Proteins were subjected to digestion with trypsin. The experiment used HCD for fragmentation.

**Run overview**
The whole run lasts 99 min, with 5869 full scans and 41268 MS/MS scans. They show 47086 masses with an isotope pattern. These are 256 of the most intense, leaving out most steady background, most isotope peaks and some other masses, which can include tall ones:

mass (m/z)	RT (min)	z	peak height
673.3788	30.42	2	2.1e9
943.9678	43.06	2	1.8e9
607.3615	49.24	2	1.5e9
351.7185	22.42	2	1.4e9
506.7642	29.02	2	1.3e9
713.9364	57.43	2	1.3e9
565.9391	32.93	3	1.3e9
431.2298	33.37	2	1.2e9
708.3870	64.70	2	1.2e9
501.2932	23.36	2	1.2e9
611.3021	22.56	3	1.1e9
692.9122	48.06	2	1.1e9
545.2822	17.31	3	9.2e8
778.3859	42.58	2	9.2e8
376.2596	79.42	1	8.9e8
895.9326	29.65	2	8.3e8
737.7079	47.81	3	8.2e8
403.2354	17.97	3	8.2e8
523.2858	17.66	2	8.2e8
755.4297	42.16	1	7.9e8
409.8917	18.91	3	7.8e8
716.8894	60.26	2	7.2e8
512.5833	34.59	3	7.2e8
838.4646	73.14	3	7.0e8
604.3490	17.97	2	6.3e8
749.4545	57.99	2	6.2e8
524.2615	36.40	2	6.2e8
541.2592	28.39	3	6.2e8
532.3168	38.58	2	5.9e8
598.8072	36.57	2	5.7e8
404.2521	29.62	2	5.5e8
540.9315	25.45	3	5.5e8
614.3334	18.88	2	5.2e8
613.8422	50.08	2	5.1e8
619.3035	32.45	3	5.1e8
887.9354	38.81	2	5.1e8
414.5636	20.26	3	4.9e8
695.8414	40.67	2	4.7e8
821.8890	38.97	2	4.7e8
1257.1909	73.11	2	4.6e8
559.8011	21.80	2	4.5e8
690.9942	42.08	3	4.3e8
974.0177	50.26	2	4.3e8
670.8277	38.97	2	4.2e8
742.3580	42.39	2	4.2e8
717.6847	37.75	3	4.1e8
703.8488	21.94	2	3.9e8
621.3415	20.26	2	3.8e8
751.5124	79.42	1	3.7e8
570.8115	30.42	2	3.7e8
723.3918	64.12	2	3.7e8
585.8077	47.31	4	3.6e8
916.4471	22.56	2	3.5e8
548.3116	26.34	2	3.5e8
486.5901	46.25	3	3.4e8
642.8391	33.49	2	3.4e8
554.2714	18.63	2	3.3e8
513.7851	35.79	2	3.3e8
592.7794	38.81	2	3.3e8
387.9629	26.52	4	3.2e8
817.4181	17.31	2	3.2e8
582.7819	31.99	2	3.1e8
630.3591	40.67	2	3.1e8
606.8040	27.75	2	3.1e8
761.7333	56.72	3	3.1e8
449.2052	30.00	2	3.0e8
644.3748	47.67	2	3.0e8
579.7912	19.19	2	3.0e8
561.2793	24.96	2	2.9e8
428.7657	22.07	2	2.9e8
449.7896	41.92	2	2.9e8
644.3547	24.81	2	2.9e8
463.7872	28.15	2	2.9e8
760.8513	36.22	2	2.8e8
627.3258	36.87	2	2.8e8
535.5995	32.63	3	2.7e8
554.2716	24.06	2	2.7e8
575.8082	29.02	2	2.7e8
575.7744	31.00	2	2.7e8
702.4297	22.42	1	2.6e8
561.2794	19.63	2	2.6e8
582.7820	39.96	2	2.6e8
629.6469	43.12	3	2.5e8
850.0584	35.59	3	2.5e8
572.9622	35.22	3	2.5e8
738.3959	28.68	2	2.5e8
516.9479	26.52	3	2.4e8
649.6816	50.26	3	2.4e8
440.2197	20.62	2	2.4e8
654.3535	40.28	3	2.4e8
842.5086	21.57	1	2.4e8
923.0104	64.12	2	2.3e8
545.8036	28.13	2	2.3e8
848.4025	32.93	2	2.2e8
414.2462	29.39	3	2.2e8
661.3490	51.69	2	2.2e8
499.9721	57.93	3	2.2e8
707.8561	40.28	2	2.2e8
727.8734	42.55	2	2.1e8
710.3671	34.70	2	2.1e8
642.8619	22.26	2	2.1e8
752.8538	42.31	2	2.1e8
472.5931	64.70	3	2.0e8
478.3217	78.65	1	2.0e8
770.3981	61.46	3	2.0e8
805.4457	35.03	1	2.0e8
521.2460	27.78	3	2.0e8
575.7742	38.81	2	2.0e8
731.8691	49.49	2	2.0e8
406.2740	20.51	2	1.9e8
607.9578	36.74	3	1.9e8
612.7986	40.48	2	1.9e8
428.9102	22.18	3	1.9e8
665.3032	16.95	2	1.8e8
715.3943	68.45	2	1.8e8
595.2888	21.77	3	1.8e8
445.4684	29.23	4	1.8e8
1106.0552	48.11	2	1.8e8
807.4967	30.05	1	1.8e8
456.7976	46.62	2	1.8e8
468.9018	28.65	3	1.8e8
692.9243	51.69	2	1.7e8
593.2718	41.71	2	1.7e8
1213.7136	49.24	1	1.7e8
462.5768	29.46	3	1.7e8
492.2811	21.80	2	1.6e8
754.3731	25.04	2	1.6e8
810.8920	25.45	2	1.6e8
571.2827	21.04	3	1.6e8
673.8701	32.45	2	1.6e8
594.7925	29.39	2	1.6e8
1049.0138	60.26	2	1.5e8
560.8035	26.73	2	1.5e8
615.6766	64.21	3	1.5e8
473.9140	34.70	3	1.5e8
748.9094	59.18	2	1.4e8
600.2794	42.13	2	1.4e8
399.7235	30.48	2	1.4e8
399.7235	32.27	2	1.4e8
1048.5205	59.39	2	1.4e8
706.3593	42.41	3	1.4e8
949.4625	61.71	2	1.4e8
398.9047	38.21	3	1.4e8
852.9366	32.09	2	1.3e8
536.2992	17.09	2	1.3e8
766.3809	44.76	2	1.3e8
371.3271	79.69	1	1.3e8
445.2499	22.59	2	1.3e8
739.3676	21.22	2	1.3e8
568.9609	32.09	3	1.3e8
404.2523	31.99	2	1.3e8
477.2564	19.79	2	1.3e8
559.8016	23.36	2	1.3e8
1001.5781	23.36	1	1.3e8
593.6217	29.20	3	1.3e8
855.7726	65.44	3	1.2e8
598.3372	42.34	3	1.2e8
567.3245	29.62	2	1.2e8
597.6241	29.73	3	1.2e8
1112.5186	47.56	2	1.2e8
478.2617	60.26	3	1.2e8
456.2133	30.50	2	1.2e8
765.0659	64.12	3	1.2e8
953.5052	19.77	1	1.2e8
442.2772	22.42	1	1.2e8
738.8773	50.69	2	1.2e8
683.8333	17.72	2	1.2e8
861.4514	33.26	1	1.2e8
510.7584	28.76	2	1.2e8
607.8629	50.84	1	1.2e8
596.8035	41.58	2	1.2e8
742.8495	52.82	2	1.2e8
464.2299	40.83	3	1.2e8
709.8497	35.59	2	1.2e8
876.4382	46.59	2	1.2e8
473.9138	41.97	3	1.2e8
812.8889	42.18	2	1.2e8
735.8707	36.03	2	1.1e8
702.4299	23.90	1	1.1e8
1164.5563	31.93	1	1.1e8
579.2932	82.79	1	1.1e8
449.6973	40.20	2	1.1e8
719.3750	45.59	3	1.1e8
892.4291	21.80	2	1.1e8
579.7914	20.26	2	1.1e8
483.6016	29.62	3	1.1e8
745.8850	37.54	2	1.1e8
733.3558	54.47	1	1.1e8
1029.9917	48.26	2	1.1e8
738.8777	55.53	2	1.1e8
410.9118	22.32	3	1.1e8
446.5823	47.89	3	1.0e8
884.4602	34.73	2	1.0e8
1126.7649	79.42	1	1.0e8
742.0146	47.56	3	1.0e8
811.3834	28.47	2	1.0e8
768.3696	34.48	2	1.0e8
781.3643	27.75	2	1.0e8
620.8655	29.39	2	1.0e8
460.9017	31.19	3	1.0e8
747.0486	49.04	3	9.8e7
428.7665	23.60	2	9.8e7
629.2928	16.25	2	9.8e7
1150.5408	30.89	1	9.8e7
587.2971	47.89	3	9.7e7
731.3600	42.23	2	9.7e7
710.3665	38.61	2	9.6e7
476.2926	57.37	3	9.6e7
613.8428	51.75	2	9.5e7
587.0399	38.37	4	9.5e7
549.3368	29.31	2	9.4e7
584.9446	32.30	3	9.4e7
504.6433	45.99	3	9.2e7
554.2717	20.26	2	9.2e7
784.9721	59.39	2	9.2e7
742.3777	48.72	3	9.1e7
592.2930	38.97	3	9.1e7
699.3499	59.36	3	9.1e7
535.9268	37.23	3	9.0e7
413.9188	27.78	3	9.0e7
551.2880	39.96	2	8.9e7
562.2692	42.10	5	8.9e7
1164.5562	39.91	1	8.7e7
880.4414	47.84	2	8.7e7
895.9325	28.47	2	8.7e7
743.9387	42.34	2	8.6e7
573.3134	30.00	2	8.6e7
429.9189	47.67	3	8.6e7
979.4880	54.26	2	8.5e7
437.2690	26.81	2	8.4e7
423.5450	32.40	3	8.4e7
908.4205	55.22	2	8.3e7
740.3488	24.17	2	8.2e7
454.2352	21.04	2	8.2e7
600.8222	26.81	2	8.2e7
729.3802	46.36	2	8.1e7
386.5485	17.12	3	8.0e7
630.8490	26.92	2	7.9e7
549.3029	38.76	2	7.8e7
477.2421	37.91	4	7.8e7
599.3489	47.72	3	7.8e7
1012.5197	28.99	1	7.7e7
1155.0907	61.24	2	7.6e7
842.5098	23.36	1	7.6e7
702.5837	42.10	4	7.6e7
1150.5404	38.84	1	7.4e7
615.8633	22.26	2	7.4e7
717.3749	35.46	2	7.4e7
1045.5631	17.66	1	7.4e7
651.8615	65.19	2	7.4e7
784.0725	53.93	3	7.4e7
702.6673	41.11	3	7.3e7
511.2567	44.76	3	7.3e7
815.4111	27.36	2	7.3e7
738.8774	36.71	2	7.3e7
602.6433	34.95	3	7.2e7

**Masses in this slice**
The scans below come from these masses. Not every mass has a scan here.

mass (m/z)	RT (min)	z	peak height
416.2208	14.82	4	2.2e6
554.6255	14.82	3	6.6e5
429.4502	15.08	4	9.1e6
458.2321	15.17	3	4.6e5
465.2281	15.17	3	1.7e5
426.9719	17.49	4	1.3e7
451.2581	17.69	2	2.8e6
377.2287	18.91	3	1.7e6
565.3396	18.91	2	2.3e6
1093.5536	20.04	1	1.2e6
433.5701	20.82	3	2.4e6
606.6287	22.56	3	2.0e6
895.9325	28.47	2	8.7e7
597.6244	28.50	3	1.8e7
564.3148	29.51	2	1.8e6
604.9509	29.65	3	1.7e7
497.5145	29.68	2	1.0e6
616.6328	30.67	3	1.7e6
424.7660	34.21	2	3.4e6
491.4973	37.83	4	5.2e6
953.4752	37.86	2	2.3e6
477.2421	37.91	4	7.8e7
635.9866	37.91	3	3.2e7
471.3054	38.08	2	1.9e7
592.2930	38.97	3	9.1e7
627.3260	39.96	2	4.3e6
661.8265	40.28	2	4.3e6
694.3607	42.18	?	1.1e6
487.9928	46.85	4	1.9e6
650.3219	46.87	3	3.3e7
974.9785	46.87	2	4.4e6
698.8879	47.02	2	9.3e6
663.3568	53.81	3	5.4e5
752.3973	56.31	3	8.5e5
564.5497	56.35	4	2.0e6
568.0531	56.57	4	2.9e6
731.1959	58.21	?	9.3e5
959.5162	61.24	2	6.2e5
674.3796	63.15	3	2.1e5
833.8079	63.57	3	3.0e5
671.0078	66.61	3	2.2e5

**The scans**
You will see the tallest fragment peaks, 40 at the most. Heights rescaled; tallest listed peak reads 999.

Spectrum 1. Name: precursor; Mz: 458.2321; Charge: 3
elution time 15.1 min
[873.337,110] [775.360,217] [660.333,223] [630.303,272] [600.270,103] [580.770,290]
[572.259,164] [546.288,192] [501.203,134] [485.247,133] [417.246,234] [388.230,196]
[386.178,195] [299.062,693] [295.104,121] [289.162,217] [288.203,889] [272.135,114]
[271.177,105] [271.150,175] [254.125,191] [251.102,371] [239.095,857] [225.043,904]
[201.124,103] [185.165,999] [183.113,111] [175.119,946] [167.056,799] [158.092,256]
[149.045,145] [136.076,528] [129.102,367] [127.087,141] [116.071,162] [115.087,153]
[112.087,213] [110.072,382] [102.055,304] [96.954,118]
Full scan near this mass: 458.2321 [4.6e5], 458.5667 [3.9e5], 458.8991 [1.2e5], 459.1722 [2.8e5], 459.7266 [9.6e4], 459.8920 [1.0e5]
Peak assignments: a(2) = 185.165 | y(1) = 175.119 | y(2) = 288.203 | E immonium = 102.055 | y(9)(2+) = 580.770 | y(10)(2+) = 630.303 | y(1)-NH3 = 158.092 | y(3) = 417.246 | y(5) = 660.333 | y(6) = 775.360 | R-NH3 immonium = 112.087 | internal NRD = 386.178 | y(4) = 546.288 | y(9)-NH3(2+) = 572.259 | internal NRDD = 501.203 | internal VNRD = 485.247 | y(2)-NH3 = 271.177
Match: LVNRDDNEELR
Confidence: 0.99

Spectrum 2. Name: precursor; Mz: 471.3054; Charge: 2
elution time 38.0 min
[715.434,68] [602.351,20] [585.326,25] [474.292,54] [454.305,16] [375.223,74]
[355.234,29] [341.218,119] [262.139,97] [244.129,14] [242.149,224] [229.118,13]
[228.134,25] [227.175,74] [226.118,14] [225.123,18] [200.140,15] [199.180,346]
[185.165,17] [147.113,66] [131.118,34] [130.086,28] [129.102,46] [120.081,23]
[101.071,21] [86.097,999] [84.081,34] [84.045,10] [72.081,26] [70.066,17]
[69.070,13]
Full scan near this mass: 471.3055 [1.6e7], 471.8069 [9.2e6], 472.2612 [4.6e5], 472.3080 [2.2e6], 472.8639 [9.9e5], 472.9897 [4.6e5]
Peak assignments: L/I immonium = 86.097 | a(2) = 199.180 | internal LQ = 242.149 | internal LQV = 341.218 | y(2) = 262.139 | b(2) = 227.175 | y(3) = 375.223 | y(6) = 715.434 | y(1) = 147.113 | y(4) = 474.292 | y(1)-H2O = 129.102 | K-NH3 immonium = 84.081 | internal ILQ = 355.234 | y(1)-NH3 = 130.086 | V immonium = 72.081 | internal QV = 228.134 | y(5)-NH3 = 585.326 | Q immonium = 101.071 | y(5) = 602.351 | internal ILQV = 454.305 | internal QV-CO = 200.140 | y(2)-H2O = 244.129 | internal ID = 229.118 | Q-NH3 immonium = 84.045
Match: LILQVIDK
Confidence: 0.99

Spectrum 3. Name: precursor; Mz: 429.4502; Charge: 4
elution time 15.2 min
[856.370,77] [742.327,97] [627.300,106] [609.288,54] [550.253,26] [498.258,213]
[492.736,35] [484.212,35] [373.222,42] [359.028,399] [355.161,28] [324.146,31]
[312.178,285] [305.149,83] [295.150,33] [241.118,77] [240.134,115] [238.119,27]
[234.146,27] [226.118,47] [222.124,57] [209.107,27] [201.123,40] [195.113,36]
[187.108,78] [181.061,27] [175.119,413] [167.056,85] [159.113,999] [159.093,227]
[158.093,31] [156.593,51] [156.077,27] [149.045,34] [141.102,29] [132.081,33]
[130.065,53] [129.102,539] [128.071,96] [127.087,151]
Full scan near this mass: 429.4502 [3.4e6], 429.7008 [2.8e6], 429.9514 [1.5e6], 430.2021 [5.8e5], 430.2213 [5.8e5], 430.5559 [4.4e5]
Peak assignments: none made
Match: no peptide assigned

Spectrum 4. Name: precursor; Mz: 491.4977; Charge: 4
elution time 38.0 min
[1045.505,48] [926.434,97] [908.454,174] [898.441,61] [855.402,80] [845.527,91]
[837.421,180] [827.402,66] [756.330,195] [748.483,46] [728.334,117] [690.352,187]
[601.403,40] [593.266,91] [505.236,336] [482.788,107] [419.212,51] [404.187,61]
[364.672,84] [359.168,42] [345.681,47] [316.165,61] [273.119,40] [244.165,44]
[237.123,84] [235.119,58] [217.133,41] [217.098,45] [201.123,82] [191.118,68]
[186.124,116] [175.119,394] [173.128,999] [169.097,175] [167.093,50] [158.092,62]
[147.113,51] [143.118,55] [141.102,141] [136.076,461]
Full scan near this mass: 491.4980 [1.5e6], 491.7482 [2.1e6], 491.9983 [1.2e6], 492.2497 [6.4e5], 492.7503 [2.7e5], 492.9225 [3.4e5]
Peak assignments: a(2) = 173.128 | Y immonium = 136.076 | y(1) = 175.119 | y(4) = 505.236 | y(5) = 690.352 | y(6) = 837.421 | y(7) = 908.454 | b(2) = 201.123 | y(1)-NH3 = 158.092 | y(3) = 404.187 | y(6)(2+) = 419.212 | y(5)(2+) = 345.681 | internal SDR = 359.168 | y(2)-NH3 = 273.119
Match: SLSDRFSYVAFK(cam)TNDR
Confidence: 0.40

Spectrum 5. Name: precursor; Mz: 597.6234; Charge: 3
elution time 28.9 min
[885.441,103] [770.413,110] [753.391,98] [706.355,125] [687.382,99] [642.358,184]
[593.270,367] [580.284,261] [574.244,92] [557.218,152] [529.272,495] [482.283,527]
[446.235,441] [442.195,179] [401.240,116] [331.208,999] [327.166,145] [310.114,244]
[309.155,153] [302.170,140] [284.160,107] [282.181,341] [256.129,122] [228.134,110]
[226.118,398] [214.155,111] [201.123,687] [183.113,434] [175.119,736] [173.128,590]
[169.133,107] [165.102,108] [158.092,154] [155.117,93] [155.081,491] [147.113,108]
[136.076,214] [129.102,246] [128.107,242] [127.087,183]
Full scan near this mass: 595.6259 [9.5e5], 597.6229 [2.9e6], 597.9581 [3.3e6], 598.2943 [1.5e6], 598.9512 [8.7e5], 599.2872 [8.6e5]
Peak assignments: y(3) = 331.208 | y(1) = 175.119 | b(2) = 201.123 | a(2) = 173.128 | y(5)-CH4SO = 529.272 | internal PG = 155.081 | y(4) = 446.235 | b(2)-H2O = 183.113 | internal PGA = 226.118 | y(5) = 593.270 | b(3)-H2O = 282.181 | y(6)-CH4SO = 642.358 | internal PG-CO = 127.087 | internal PGATD = 442.195 | y(1)-NH3 = 158.092 | internal PGATDD = 557.218 | internal TPGA = 327.166 | internal TVT = 302.170 | y(6) = 706.355 | internal TPG = 256.129 | b(4) = 401.240 | y(7)-CH4SO = 770.413 | internal TVT-H2O = 284.160 | y(8)-CH4SO = 885.441
Match: VTVTPGATDDQIM(ox)DGVR
Confidence: 0.90

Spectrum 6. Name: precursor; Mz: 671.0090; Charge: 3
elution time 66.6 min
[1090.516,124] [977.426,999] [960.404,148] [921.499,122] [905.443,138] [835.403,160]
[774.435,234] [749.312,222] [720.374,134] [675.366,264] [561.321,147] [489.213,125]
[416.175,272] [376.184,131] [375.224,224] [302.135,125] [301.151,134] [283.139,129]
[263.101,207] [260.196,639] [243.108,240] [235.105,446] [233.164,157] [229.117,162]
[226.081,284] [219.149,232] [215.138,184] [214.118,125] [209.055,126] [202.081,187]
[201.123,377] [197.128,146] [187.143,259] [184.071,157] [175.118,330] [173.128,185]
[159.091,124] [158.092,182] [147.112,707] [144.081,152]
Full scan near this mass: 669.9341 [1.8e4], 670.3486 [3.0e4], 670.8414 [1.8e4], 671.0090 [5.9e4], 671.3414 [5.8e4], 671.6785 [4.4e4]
Peak assignments: b(8) = 977.426 | y(1) = 147.112 | y(2) = 260.196 | internal LD-CO = 201.123 | b(2)-NH3 = 226.081 | internal NSVD = 416.175 | y(6) = 675.366 | b(2) = 243.108 | y(7) = 774.435 | y(3) = 375.224 | b(6) = 749.312 | internal NS = 202.081 | internal LD = 229.117 | internal NS-H2O = 184.071 | b(8)-NH3 = 960.404 | y(5) = 561.321 | internal VNS = 301.151 | internal DLF = 376.184 | internal VNS-H2O = 283.139 | internal SVD = 302.135 | internal VN = 214.118 | b(9) = 1090.516 | y(8) = 921.499
Match: NQQLQDLDLFVNSVDLK plus a sodium ion in place of a proton (+21.982 Da), site not determined
Confidence: 0.45
Other contenders: NQQLQDLDIFVNSVDIK plus a sodium ion in place of a proton (+21.982 Da), site not determined 0.45
These differ only by I and L, which have the same mass.

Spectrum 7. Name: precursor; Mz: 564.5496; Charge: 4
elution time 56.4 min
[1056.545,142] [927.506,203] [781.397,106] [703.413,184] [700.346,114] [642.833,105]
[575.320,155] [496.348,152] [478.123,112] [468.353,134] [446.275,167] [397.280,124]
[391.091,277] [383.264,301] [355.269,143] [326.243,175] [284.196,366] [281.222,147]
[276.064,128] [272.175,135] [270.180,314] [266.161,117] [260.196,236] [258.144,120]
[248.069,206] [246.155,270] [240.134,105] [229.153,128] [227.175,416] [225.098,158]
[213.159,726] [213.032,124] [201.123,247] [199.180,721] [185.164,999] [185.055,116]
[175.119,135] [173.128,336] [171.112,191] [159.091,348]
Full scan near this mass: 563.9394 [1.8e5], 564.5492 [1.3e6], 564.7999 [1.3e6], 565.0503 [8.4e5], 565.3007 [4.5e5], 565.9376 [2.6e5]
Peak assignments: a(2) = 185.164 | b(2) = 213.159 | internal LLG = 284.196 | W immonium = 159.091 | internal C(cam)DD = 391.091 | y(2) = 260.196 | y(7) = 927.506 | y(5) = 703.413 | b(3) = 326.243 | y(3) = 446.275 | y(4) = 575.320 | b(5) = 496.348 | y(8) = 1056.545 | a(5) = 468.353 | internal LLLG = 397.280 | internal GLS = 258.144 | y(11)(2+) = 700.346 | internal SC(cam)DD = 478.123 | internal GLS-H2O = 240.134 | y(10)(2+) = 642.833
Match: VLLLGLSC(cam)DDLESHKEWIK
Confidence: 0.99

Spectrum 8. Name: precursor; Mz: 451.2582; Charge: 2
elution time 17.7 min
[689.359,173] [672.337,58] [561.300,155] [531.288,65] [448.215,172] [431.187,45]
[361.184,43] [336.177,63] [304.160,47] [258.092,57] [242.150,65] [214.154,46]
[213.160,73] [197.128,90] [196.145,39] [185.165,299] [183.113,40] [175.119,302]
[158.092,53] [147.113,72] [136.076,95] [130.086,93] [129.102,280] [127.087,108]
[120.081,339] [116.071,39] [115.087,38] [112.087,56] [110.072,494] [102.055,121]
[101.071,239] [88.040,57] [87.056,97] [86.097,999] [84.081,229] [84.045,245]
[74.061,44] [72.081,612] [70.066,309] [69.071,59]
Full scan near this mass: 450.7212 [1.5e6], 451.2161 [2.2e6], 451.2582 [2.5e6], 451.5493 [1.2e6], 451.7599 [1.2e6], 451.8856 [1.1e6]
Peak assignments: L/I immonium = 86.097 | V immonium = 72.081 | y(1) = 175.119 | a(2) = 185.165 | E-H2O immonium = 84.045 | Q immonium = 101.071 | y(6) = 689.359 | y(4) = 448.215 | y(5) = 561.300 | E immonium = 102.055 | b(2) = 213.160 | internal LQ = 242.150 | y(6)-H2O(2+) = 336.177 | y(6)-NH3 = 672.337 | R-NH3 immonium = 112.087 | y(1)-NH3 = 158.092 | y(2) = 304.160 | internal LQ-CO = 214.154 | y(4)-NH3 = 431.187 | y(3) = 361.184
Match: VLQISGER
Confidence: 0.99

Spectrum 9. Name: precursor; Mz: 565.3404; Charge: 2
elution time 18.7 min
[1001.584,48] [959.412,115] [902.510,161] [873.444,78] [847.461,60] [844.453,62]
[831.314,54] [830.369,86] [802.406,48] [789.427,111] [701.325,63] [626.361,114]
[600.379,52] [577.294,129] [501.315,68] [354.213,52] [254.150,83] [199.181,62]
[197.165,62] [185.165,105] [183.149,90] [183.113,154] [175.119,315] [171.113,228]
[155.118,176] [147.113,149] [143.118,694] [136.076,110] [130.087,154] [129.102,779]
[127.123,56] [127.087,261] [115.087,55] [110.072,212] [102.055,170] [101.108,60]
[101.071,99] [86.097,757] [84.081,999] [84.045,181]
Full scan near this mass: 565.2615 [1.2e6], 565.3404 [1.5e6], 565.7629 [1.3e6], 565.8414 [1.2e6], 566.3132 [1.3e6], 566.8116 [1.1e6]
Peak assignments: K-NH3 immonium = 84.081 | L/I immonium = 86.097 | y(1) = 175.119 | y(8) = 902.510 | y(6) = 626.361 | y(7) = 789.427 | Y immonium = 136.076 | a(1) = 101.108 | y(3)-NH3 = 354.213 | y(9) = 1001.584
Match: KVLYGPTPVR
Confidence: 0.95

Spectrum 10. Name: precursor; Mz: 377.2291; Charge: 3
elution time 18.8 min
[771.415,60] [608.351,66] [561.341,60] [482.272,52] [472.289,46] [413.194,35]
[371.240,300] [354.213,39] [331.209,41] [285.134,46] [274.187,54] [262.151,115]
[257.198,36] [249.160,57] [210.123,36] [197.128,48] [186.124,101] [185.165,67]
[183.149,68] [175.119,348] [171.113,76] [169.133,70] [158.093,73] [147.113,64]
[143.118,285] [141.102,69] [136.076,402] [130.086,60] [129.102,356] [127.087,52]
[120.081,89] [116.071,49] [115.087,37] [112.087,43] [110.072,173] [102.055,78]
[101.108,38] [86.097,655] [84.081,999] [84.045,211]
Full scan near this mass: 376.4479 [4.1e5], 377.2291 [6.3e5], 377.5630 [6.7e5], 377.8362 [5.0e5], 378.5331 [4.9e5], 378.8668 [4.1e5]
Peak assignments: K-NH3 immonium = 84.081 | L/I immonium = 86.097 | Y immonium = 136.076 | y(1) = 175.119 | y(3) = 371.240 | y(3)(2+) = 186.124 | y(1)-NH3 = 158.093 | internal PV-CO = 169.133 | y(6)-H2O = 608.351 | y(7)-H2O = 771.415 | b(5) = 561.341 | y(2) = 274.187 | internal PV = 197.128 | y(4) = 472.289 | R-NH3 immonium = 112.087 | y(3)-NH3 = 354.213 | a(1) = 101.108
Match: KVLYGPTPVR
Confidence: 0.99

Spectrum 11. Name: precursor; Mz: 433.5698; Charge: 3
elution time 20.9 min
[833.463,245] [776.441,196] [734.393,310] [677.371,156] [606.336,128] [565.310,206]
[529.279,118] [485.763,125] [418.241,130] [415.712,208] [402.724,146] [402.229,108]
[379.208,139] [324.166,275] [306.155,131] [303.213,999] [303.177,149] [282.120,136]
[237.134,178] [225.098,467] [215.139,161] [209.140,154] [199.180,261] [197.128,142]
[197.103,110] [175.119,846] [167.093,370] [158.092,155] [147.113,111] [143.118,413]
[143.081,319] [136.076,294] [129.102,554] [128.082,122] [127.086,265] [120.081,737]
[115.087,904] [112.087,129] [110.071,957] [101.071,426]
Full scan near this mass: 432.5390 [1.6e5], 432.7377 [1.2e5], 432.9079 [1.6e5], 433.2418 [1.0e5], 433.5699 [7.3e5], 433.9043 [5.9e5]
Peak assignments: H immonium = 110.071 | a(2) = 115.087 | F immonium = 120.081 | Q immonium = 101.071 | b(2) = 143.081 | y(6) = 734.393 | internal VSH = 324.166 | y(7) = 833.463 | b(6) = 565.310 | internal VSH-H2O = 306.155 | R-NH3 immonium = 112.087 | y(8)(2+) = 485.763 | y(9)(2+) = 529.279
Match: AAVSHVNQVFRA
Confidence: 0.80

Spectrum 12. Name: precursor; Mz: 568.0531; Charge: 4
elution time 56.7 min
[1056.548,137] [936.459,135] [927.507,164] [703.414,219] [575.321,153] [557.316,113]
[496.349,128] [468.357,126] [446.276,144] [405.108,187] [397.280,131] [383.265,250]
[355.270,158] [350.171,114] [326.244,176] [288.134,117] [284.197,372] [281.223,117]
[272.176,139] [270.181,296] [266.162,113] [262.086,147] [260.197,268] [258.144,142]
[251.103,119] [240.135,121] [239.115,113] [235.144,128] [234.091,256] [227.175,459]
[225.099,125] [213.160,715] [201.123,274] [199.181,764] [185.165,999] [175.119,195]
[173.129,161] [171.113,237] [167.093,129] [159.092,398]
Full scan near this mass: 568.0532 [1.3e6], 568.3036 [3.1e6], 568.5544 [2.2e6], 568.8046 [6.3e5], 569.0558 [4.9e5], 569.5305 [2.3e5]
Compared with scan 7, the neutral mass is about 14.01 Da heavier. Shared peaks include that scan's b(3), b(5), y(2), y(3), y(4), y(5), y(7) and y(8).
Peak assignments: a(2) = 185.165 | internal LL-CO = 199.181 | b(2) = 213.160 | internal LL = 227.175 | W immonium = 159.092 | internal LLG = 284.197 | internal LS = 201.123 | y(2) = 260.197 | internal SC(pam)-CO = 234.091 | internal LG = 171.113 | y(5) = 703.414 | internal C(pam)DD = 405.108 | b(3) = 326.244 | y(7) = 927.507 | internal LS-CO = 173.129 | y(4) = 575.321 | internal SC(pam) = 262.086 | y(3) = 446.276 | internal KE = 258.144 | y(8) = 1056.548 | internal LLLG = 397.280 | b(5) = 496.349 | y(5)(3+) = 235.144 | a(5) = 468.357 | internal SH = 225.099 | internal KE-H2O = 240.135 | internal HK = 266.162
Match: VLLLGLSC(pam)DDLESHKEWIK
Confidence: 0.65

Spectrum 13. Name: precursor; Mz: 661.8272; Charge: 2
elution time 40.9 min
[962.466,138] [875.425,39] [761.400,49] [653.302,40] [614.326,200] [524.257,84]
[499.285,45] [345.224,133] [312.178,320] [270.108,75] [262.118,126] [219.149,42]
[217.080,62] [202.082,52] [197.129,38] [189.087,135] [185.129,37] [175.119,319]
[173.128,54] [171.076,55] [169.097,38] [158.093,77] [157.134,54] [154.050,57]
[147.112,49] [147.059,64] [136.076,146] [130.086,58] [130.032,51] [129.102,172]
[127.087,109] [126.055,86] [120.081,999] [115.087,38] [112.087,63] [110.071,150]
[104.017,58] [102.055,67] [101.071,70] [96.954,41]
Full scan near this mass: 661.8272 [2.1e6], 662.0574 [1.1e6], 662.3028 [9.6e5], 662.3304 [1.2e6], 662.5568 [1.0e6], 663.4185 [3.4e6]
Peak assignments: F immonium = 120.081 | y(1) = 175.119 | y(6) = 614.326 | y(9) = 962.466 | y(3) = 345.224 | b(3) = 262.118 | y(1)-NH3 = 158.093 | internal PGD = 270.108 | R-NH3 immonium = 112.087 | internal SN = 202.082 | y(7) = 761.400 | y(8) = 875.425
Match: GGFVSNFPGDVAR
Confidence: 0.99

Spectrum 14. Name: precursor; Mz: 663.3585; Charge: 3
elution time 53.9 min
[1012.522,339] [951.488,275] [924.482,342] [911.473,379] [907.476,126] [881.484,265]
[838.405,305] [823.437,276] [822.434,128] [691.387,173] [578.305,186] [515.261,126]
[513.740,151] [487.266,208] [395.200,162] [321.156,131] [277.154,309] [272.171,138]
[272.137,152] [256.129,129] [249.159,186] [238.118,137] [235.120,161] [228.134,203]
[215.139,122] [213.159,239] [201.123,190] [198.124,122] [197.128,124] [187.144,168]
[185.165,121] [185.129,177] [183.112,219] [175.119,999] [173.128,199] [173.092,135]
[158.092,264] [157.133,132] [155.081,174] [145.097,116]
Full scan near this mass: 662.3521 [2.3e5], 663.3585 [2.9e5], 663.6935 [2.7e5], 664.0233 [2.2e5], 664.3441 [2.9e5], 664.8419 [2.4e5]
Peak assignments: y(1) = 175.119 | y(8) = 924.482 | b(8) = 838.405 | y(7) = 823.437 | b(9) = 951.488 | y(1)-NH3 = 158.092 | b(2)-H2O = 155.081 | y(3) = 395.200 | b(2) = 173.092 | y(2)-NH3 = 321.156 | b(17)(2+) = 907.476 | a(2) = 145.097
Match: TALSHVDNLITGVTK(carb)GYR
Confidence: 0.40

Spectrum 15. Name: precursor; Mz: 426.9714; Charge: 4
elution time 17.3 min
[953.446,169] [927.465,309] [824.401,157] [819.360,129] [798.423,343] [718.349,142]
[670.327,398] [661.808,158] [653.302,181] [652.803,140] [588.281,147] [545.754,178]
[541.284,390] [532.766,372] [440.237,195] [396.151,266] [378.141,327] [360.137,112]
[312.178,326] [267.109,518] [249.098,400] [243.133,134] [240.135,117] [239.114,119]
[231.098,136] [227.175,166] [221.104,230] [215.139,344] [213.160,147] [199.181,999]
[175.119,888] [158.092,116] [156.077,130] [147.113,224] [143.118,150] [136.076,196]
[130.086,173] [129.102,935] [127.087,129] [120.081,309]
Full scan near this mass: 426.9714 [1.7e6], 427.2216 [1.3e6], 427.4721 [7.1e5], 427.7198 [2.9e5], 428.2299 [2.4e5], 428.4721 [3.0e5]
Peak assignments: none made
Match: unassigned

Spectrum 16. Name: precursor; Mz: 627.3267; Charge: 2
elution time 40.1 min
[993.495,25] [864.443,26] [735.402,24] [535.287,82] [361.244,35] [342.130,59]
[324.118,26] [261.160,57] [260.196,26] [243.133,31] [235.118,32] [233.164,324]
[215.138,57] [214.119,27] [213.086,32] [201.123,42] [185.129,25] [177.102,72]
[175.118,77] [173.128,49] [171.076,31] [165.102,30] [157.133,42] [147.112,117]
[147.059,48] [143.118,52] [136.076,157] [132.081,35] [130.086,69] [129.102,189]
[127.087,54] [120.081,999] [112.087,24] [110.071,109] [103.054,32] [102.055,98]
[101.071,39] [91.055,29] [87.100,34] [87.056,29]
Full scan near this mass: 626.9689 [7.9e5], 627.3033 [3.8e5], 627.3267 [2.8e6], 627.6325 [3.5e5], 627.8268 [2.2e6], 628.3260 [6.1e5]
Peak assignments: F immonium = 120.081 | a(2) = 233.164 | y(1)-H2O = 129.102 | y(1) = 147.112 | E immonium = 102.055 | y(4) = 535.287 | y(1)-NH3 = 130.086 | internal TL = 215.138 | b(2) = 261.160 | internal TV-CO = 173.128 | internal TV = 201.123 | y(3) = 361.244 | internal LE = 243.133 | y(2) = 260.196 | y(7) = 864.443 | y(8) = 993.495 | y(6) = 735.402
Match: FLEETVC(pam)TLK
Confidence: 0.90

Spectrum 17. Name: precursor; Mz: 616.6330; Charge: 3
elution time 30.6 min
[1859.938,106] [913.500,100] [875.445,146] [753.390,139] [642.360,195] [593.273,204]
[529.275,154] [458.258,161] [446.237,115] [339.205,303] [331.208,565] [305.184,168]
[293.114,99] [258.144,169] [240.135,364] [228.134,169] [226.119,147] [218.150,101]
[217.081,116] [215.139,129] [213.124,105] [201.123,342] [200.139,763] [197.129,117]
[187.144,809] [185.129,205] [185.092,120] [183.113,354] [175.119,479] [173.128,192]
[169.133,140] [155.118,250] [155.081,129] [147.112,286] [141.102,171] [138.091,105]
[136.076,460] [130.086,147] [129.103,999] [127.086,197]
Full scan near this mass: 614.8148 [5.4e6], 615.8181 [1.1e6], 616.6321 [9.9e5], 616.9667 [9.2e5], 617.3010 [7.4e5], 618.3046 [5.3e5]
Peak assignments: a(1) = 129.103 | y(3) = 331.208 | y(1) = 175.119 | b(2)-H2O = 240.135 | b(3)-H2O = 339.205 | y(5) = 593.273 | y(6)-CH4SO = 642.360 | b(2) = 258.144 | b(4) = 458.258 | y(5)-CH4SO = 529.275 | internal PGA = 226.119 | y(4) = 446.237
Match: (cam)-VTVTPGATDDQIM(ox)DGVR
Confidence: 0.40

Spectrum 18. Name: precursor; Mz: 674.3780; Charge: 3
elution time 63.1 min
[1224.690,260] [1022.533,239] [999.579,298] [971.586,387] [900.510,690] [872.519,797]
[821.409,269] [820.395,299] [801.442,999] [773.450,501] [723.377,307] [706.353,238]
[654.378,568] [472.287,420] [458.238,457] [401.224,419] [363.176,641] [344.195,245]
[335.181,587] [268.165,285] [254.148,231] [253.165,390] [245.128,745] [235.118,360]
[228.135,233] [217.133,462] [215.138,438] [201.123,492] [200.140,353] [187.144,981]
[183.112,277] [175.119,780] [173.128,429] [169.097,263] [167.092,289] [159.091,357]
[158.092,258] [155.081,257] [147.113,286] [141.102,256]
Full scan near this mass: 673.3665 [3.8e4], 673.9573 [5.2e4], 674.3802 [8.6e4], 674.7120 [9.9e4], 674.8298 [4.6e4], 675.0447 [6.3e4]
Peak assignments: b(7) = 801.442 | a(8) = 872.519 | b(3)-H2O(2+) = 175.119 | b(8) = 900.510 | internal PAGH = 363.176 | b(6) = 654.378 | a(7) = 773.450 | internal PFVN = 458.238 | b(7)(2+) = 401.224 | b(2)-NH3 = 253.165 | a(9) = 971.586 | b(9) = 999.579 | internal VPA = 268.165 | b(12) = 1224.690 | internal PFV = 344.195 | y(10) = 1022.533 | internal PGV = 254.148
Match: LRPGVMFVVPAGHPFVNIA
Confidence: 0.90

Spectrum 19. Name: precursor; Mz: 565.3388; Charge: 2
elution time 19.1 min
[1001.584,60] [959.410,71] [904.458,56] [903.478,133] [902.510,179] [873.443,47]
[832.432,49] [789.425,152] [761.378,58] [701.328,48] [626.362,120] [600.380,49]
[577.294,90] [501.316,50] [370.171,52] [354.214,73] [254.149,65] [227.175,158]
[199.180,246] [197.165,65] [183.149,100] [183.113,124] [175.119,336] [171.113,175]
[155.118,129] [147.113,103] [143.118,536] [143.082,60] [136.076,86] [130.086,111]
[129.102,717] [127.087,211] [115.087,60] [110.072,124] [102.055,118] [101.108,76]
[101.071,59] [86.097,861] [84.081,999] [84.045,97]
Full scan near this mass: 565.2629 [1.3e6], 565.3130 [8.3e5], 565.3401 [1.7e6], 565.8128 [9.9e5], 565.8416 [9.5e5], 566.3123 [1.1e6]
Same precursor as scan 9 and at about the same time. Recurring here: that scan's y(1), y(6), y(7), y(8) and y(9).
Peak assignments: K-NH3 immonium = 84.081 | L/I immonium = 86.097 | y(1) = 175.119 | y(8) = 902.510 | y(7) = 789.425 | y(6) = 626.362 | Y immonium = 136.076 | a(1) = 101.108 | y(3)-NH3 = 354.214 | y(9) = 1001.584
Match: KVLYGPTPVR
Confidence: 0.99

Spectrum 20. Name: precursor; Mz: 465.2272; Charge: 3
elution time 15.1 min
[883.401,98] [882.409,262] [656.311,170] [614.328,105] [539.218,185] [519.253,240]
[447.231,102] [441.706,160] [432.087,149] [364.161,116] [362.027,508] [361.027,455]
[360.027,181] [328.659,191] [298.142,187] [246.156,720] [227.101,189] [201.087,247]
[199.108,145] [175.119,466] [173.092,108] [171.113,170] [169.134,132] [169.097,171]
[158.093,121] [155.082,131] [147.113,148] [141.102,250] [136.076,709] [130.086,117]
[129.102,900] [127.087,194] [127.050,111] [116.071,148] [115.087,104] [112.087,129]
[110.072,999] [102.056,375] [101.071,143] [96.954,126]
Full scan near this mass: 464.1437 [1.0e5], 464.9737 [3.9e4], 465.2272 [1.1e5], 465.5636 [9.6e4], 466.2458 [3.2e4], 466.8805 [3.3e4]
Peak assignments: H immonium = 110.072 | y(2) = 246.156 | y(1) = 175.119 | E immonium = 102.056 | y(8) = 882.409 | y(5) = 519.253 | y(6)(2+) = 328.659 | internal PAE = 298.142 | a(2) = 171.113 | y(6) = 656.311 | y(8)(2+) = 441.706 | b(2) = 199.108 | R-NH3 immonium = 112.087 | y(1)-NH3 = 158.093 | internal PEH = 364.161
Match: TPAELPEHGTDAR
Confidence: 0.99

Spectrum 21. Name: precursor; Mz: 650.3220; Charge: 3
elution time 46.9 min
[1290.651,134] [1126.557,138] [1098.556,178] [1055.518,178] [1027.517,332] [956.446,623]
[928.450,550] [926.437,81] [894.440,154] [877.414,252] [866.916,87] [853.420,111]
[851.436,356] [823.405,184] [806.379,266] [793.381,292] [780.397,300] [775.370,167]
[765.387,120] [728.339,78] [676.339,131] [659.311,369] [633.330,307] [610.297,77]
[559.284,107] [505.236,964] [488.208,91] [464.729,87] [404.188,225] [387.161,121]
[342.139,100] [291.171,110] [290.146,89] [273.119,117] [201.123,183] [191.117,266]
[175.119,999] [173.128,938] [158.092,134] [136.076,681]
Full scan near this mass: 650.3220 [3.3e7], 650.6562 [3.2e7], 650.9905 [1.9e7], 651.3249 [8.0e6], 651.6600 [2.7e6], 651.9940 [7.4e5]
Peak assignments: y(1) = 175.119 | y(4) = 505.236 | a(2) = 173.128 | Y immonium = 136.076 | b(8) = 956.446 | a(8) = 928.450 | y(5)-NH3 = 659.311 | a(9) = 1027.517 | b(7) = 793.381 | y(6)-NH3 = 806.379 | y(7)-NH3 = 877.414 | y(3) = 404.188 | y(6) = 823.405 | b(2) = 201.123 | a(10) = 1098.556 | b(9) = 1055.518 | b(7)-H2O = 775.370 | y(7) = 894.440 | b(10) = 1126.557 | y(1)-NH3 = 158.092 | y(5) = 676.339 | y(3)-NH3 = 387.161 | y(12)-NH3(2+) = 765.387 | y(2)-NH3 = 273.119 | b(5) = 559.284 | y(4)-NH3 = 488.208 | y(2) = 290.146
Match: SLSDRFSYVAFK(carb)TNDR
Confidence: 0.90

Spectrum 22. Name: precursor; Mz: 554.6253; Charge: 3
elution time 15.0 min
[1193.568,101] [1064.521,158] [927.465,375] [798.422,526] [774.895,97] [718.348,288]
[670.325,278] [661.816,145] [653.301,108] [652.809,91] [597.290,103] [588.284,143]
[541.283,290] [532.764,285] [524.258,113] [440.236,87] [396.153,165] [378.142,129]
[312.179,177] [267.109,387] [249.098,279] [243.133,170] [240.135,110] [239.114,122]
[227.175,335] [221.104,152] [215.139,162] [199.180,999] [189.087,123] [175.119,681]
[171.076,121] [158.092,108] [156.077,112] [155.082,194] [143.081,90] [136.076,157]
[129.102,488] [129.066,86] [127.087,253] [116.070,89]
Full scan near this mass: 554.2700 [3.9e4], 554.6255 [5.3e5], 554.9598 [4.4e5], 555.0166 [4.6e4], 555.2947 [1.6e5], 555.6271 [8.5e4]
Peak assignments: a(2) = 199.180 | y(1) = 175.119 | y(6) = 798.422 | internal EH = 267.109 | y(7) = 927.465 | b(2) = 227.175 | y(4) = 541.283 | y(11)(2+) = 718.348 | y(8)(2+) = 532.764 | internal EH-H2O = 249.098 | y(5) = 670.325 | y(2) = 312.179 | internal LE = 243.133 | internal EEH = 396.153 | internal LE-CO = 215.139 | y(8) = 1064.521 | y(10)(2+) = 661.816 | y(9)-H2O(2+) = 588.284 | internal EEH-H2O = 378.142 | internal EH-CO = 239.114 | y(4)-NH3 = 524.258 | y(5)-NH3 = 653.301 | y(1)-NH3 = 158.092 | y(9)(2+) = 597.290 | y(9) = 1193.568 | y(12)(2+) = 774.895 | y(10)-H2O(2+) = 652.809 | y(3) = 440.236
Match: ILLEEHEKETQHR
Confidence: 0.99

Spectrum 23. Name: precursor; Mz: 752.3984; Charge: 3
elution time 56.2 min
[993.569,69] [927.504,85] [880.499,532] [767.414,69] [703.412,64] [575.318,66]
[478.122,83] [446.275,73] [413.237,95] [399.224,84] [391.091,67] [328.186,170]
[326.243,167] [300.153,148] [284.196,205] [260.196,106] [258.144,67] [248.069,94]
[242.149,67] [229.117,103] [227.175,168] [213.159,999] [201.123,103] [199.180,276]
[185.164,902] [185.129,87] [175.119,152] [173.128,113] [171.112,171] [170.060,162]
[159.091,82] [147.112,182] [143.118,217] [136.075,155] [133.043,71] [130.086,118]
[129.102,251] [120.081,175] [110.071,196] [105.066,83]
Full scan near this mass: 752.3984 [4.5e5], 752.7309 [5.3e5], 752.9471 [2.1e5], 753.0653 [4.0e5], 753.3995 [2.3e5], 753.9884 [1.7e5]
Same neutral mass as scan 7, in a different charge state and at about the same time. The peaks in common include scan 7's b(2), b(3), y(2), y(3), y(4), y(5) and y(7).
Peak assignments: b(2) = 213.159 | a(2) = 185.164 | internal LL-CO = 199.180 | y(1)-H2O = 129.102 | internal LG-CO = 143.118 | internal LLG = 284.196 | H immonium = 110.071 | y(1) = 147.112 | internal LG = 171.112 | internal LL = 227.175 | b(3) = 326.243 | y(1)-NH3 = 130.086 | internal LS-CO = 173.128 | y(2) = 260.196 | internal LS = 201.123 | internal DL = 229.117 | internal SC(cam) = 248.069 | y(7) = 927.504 | internal SC(cam)DD = 478.122 | W immonium = 159.091 | y(3) = 446.275 | C(cam) immonium = 133.043 | internal C(cam)DD = 391.091 | internal KE = 258.144 | y(4) = 575.318 | y(5) = 703.412
Match: VLLLGLSC(cam)DDLESHKEWIK
Confidence: 0.90

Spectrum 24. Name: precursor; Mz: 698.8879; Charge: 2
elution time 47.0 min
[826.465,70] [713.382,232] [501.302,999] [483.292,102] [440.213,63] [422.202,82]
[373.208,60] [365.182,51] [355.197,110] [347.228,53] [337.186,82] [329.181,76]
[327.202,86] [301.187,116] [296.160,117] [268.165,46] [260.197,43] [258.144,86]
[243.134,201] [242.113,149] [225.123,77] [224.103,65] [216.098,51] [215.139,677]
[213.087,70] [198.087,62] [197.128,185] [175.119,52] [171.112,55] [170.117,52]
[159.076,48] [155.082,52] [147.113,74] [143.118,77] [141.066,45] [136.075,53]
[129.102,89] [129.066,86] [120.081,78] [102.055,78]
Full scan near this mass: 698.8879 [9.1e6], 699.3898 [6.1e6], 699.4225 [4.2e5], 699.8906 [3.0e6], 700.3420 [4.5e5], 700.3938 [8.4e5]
Peak assignments: y(5) = 501.302 | a(2) = 215.139 | y(7) = 713.382 | b(2) = 243.134 | internal PGS = 242.113 | b(3)-H2O = 296.160 | internal PGSL = 355.197 | y(5)-H2O = 483.292 | y(1)-H2O = 129.102 | internal SGI = 258.144 | a(1) = 102.055 | internal GI-CO = 143.118 | b(2)-H2O = 225.123 | internal IASG = 329.181 | y(1) = 147.113 | y(8) = 826.465 | internal PD = 213.087 | internal PGS-H2O = 224.103 | b(5)-H2O = 440.213 | internal ASG-H2O = 198.087 | internal GI = 171.112 | y(3) = 347.228 | internal PG = 155.082 | internal ASG = 216.098 | internal AS = 159.076 | internal AS-H2O = 141.066 | y(2) = 260.197
Match: EIASGIIPDPGSLK
Confidence: 0.99

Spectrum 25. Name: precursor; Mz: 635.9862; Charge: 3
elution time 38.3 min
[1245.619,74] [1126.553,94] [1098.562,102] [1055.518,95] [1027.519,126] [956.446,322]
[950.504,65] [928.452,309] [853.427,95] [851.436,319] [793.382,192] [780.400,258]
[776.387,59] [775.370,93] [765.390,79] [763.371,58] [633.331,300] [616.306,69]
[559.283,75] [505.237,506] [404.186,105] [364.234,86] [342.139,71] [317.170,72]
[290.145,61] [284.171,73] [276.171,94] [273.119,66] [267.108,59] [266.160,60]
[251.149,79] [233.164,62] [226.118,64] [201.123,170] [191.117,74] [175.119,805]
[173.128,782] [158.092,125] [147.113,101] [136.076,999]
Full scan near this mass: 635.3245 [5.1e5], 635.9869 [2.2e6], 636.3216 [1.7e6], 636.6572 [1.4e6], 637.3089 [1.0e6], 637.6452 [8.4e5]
Against scan 21, the neutral mass is about 43.01 Da lighter. The peaks in common include that scan's b(7), b(8), b(9), b(10), y(1), y(2), y(3) and y(4). Shifted by that mass: that scan's y(5) to 633.331, y(6) to 780.400, y(7) to 851.436.
Peak assignments: Y immonium = 136.076 | y(1) = 175.119 | a(2) = 173.128 | y(4) = 505.237 | b(8) = 956.446 | y(7) = 851.436 | a(8) = 928.452 | y(5) = 633.331 | y(6) = 780.400 | b(7) = 793.382 | b(2) = 201.123 | a(9) = 1027.519 | y(1)-NH3 = 158.092 | y(3) = 404.186 | a(10) = 1098.562 | b(9) = 1055.518 | internal FK = 276.171 | b(10) = 1126.553 | b(7)-H2O = 775.370 | a(7) = 765.390 | b(5) = 559.283 | y(5)(2+) = 317.170 | y(5)-NH3 = 616.306 | y(2)-NH3 = 273.119 | y(8) = 950.504 | y(2) = 290.145 | y(6)-NH3 = 763.371
Match: SLSDRFSYVAFKTNDR
Confidence: 0.99

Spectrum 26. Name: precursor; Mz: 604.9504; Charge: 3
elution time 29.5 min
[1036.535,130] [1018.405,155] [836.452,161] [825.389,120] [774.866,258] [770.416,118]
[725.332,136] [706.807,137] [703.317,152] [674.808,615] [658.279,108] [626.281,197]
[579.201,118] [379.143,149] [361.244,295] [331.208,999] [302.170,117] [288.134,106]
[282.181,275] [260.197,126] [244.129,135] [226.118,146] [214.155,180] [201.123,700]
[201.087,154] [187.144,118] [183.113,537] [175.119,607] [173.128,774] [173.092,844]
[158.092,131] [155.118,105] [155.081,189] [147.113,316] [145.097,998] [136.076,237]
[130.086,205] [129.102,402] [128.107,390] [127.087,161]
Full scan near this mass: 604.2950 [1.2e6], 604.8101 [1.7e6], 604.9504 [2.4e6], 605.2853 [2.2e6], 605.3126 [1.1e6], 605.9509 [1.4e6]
Peak assignments: y(3) = 331.208 | a(2) = 173.128 | b(2) = 201.123 | y(13)-CH4SO(2+) = 674.808 | y(1) = 175.119 | b(2)-H2O = 183.113 | b(3)-H2O = 282.181 | y(12)-CH4SO(2+) = 626.281 | internal PGA = 226.118 | y(13)(2+) = 706.807 | y(1)-NH3 = 158.092 | y(7)-CH4SO = 770.416 | internal PGATD(na)D = 579.201 | internal TVT = 302.170 | y(12)(2+) = 658.279 | y(5)-H2O(2+) = 288.134
Match: VTVTPGATDDQIM(ox)DGVR + a sodium ion in place of a proton (+21.982 Da) (site open)
Confidence: 0.35

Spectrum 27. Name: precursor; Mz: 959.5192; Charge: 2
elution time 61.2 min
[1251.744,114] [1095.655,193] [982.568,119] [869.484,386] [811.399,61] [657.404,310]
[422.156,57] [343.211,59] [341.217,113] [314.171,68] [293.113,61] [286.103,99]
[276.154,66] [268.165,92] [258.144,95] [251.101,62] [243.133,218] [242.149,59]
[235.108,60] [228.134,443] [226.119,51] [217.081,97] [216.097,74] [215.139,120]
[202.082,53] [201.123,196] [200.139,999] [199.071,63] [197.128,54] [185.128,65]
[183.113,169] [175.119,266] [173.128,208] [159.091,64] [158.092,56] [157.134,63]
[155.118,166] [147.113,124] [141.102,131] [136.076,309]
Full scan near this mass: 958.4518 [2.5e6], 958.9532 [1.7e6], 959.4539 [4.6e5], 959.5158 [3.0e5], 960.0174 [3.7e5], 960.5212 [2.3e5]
Peak assignments: y(8) = 869.484 | y(6) = 657.404 | Y immonium = 136.076 | y(1) = 175.119 | a(2) = 173.128 | b(2) = 201.123 | y(10) = 1095.655 | b(2)-H2O = 183.113 | y(9) = 982.568 | y(12) = 1251.744 | internal GIA = 242.149 | y(1)-NH3 = 158.092
Match: SISESYGVLIPDQGIALR
Confidence: 0.90

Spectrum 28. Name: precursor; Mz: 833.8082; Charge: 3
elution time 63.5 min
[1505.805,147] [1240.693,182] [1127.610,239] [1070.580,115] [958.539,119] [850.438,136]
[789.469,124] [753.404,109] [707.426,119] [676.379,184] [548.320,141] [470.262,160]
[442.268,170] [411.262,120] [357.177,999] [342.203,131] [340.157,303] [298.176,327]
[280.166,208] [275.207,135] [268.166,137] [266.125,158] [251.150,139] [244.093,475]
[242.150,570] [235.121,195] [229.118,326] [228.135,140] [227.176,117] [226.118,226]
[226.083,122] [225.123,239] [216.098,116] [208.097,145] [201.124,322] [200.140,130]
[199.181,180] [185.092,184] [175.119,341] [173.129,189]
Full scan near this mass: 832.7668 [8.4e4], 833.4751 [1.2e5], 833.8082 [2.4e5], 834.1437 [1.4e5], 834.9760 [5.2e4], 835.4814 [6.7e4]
Peak assignments: b(3) = 357.177 | b(2) = 242.150 | internal LPS = 298.176 | b(3)-NH3 = 340.157 | y(10) = 1127.610 | b(2)-NH3 = 225.123 | internal LPS-H2O = 280.166 | internal PSIIHQ = 676.379 | y(11) = 1240.693 | a(4) = 442.268 | b(4) = 470.262 | y(13) = 1505.805 | internal PSIIH = 548.320 | internal LGP = 268.166 | y(2) = 275.207 | internal DIL = 342.203 | internal ILPS = 411.262 | y(17)(2+) = 958.539 | y(9) = 1070.580 | y(13)(2+) = 753.404
Match: LQDILPSIIHQLGPDNLENLKK as its M+1 isotope
Confidence: 0.90

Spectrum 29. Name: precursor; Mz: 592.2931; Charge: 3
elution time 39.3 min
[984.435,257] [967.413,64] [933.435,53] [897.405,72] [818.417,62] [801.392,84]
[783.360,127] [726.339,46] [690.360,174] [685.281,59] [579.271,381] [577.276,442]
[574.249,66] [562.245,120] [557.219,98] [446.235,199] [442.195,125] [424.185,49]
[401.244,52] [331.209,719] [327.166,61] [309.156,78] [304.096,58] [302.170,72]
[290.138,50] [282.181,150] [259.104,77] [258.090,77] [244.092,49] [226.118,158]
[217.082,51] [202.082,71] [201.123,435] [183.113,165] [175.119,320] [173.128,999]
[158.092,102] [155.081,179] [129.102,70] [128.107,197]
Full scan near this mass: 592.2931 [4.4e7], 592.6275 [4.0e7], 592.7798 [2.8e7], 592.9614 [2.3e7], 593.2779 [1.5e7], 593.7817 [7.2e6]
Against scan 5, this peptide measures about 15.99 Da lighter. Recurring here: that scan's b(2), b(4), y(1), y(3) and y(4). Shifted by that mass: that scan's y(5) to 577.276, y(6) to 690.360.
Peak assignments: a(2) = 173.128 | y(3) = 331.209 | y(5) = 577.276 | b(2) = 201.123 | y(1) = 175.119 | y(4) = 446.235 | internal PG = 155.081 | y(6) = 690.360 | b(2)-H2O = 183.113 | internal PGA = 226.118 | b(3)-H2O = 282.181 | internal PGATD = 442.195 | y(1)-NH3 = 158.092 | internal PGATDD = 557.219 | y(7)-NH3 = 801.392 | internal TVT = 302.170 | y(7) = 818.417 | internal TPGA = 327.166 | internal MDG = 304.096 | b(4) = 401.244 | internal TD = 217.082 | internal DQ = 244.092
Match: VTVTPGATDDQIMDGVR
Confidence: 0.99
Looks chimeric with: SISNGFPC(cam)FR, 2+, precursor 592.78. Ions: y(4) = 579.271 | y(5) = 726.339 | y(6) = 783.360 | y(7) = 897.405 | y(8) = 984.435

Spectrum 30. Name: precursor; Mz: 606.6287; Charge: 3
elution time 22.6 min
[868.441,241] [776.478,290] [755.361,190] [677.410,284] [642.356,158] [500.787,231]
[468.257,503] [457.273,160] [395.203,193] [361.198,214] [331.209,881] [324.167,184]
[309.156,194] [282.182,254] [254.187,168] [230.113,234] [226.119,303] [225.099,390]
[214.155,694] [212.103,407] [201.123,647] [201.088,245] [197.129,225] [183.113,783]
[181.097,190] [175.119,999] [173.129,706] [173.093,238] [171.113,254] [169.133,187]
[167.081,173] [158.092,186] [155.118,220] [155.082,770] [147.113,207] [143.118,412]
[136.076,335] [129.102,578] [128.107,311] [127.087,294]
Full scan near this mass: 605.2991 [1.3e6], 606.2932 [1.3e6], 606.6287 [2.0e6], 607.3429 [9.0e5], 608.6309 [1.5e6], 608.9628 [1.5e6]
Peak assignments: none made
Match: not identified

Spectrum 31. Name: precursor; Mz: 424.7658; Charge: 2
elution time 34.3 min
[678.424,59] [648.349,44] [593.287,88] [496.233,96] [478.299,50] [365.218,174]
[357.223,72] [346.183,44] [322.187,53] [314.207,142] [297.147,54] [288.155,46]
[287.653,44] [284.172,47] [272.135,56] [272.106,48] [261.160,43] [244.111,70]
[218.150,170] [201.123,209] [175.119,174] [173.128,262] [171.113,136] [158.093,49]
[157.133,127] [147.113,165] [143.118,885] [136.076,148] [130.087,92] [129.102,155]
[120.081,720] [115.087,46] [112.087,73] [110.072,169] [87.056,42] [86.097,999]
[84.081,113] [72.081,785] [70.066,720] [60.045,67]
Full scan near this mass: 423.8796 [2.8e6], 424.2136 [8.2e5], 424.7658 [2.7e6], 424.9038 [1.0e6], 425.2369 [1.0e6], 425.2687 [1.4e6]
Peak assignments: L/I immonium = 86.097 | a(2) = 143.118 | V immonium = 72.081 | F immonium = 120.081 | y(2)-NH3 = 201.123 | y(3) = 365.218 | y(2) = 218.150 | y(1) = 147.113 | y(1)-H2O = 129.102 | internal SLI = 314.207 | b(2) = 171.113 | K-NH3 immonium = 84.081 | y(1)-NH3 = 130.087 | S immonium = 60.045 | y(6) = 678.424 | y(4) = 478.299 | internal IF = 261.160
Match: AVSLIFAK
Confidence: 0.95

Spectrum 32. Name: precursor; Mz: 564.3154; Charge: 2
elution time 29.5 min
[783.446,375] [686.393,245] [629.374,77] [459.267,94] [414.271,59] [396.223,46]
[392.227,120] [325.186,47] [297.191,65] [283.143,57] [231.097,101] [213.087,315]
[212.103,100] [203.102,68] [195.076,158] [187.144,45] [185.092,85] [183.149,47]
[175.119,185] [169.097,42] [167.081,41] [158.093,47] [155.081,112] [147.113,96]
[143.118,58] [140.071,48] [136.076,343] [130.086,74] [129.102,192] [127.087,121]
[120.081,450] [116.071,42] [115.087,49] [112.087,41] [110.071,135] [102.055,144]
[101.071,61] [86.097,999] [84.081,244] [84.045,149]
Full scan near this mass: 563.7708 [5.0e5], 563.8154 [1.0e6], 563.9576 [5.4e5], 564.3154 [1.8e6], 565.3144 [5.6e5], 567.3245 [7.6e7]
Peak assignments: L/I immonium = 86.097 | y(8) = 783.446 | b(2)-H2O = 213.087 | y(7) = 686.393 | y(1) = 175.119 | E-H2O immonium = 84.045 | a(1) = 102.055 | internal PG-CO = 127.087 | y(8)(2+) = 392.227 | internal PG = 155.081 | b(2) = 231.097 | internal PGG = 212.103 | y(4) = 459.267 | y(6) = 629.374 | a(2) = 203.102 | y(1)-NH3 = 158.093 | internal LPGG = 325.186 | internal PGGLA = 396.223 | R-NH3 immonium = 112.087
Match: ETLPGGLAVNR as its M+1 isotope
Confidence: 0.99

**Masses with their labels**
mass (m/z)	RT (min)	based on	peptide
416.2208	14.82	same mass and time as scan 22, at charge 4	ILLEEHEKETQHR
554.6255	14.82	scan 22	ILLEEHEKETQHR
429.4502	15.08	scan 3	unlabelled
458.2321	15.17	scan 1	LVNRDDNEELR
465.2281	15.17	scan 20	TPAELPEHGTDAR
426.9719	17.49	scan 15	unlabelled
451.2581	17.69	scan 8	VLQISGER
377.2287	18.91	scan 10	KVLYGPTPVR
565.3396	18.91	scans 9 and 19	KVLYGPTPVR
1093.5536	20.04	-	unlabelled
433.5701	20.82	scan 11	AAVSHVNQVFRA (uncertain)
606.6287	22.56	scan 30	unlabelled
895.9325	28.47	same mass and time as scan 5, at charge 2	VTVTPGATDDQIM(ox)DGVR
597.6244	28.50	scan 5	VTVTPGATDDQIM(ox)DGVR
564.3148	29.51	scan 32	ETLPGGLAVNR as its M+1 isotope
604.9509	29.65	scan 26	VTVTPGATDDQIM(ox)DGVR plus a sodium ion in place of a proton (+21.982 Da), site not determined (only a guess)
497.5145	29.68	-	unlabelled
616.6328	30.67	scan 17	(cam)-VTVTPGATDDQIM(ox)DGVR (only a guess)
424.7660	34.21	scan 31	AVSLIFAK
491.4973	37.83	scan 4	SLSDRFSYVAFK(cam)TNDR (only a guess)
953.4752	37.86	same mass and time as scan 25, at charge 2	SLSDRFSYVAFKTNDR
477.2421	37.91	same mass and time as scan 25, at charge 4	SLSDRFSYVAFKTNDR
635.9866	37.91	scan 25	SLSDRFSYVAFKTNDR
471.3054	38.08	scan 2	LILQVIDK
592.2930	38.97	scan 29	VTVTPGATDDQIMDGVR
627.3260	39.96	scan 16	FLEETVC(pam)TLK
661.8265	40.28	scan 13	GGFVSNFPGDVAR
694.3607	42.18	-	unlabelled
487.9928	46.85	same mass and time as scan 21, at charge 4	SLSDRFSYVAFK(carb)TNDR
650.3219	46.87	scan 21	SLSDRFSYVAFK(carb)TNDR
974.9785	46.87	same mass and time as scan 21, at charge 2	SLSDRFSYVAFK(carb)TNDR
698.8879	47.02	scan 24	EIASGIIPDPGSLK
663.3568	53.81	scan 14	TALSHVDNLITGVTK(carb)GYR (only a guess)
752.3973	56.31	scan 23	VLLLGLSC(cam)DDLESHKEWIK
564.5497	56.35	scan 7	VLLLGLSC(cam)DDLESHKEWIK
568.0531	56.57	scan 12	VLLLGLSC(pam)DDLESHKEWIK (uncertain)
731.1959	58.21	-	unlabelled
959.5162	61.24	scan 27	SISESYGVLIPDQGIALR
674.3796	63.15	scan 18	LRPGVMFVVPAGHPFVNIA
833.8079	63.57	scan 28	LQDILPSIIHQLGPDNLENLKK as its M+1 isotope
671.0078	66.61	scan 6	NQQLQDLDLFVNSVDLK with a sodium ion in place of a proton (+21.982 Da); the site is not settled (I or L uncertain)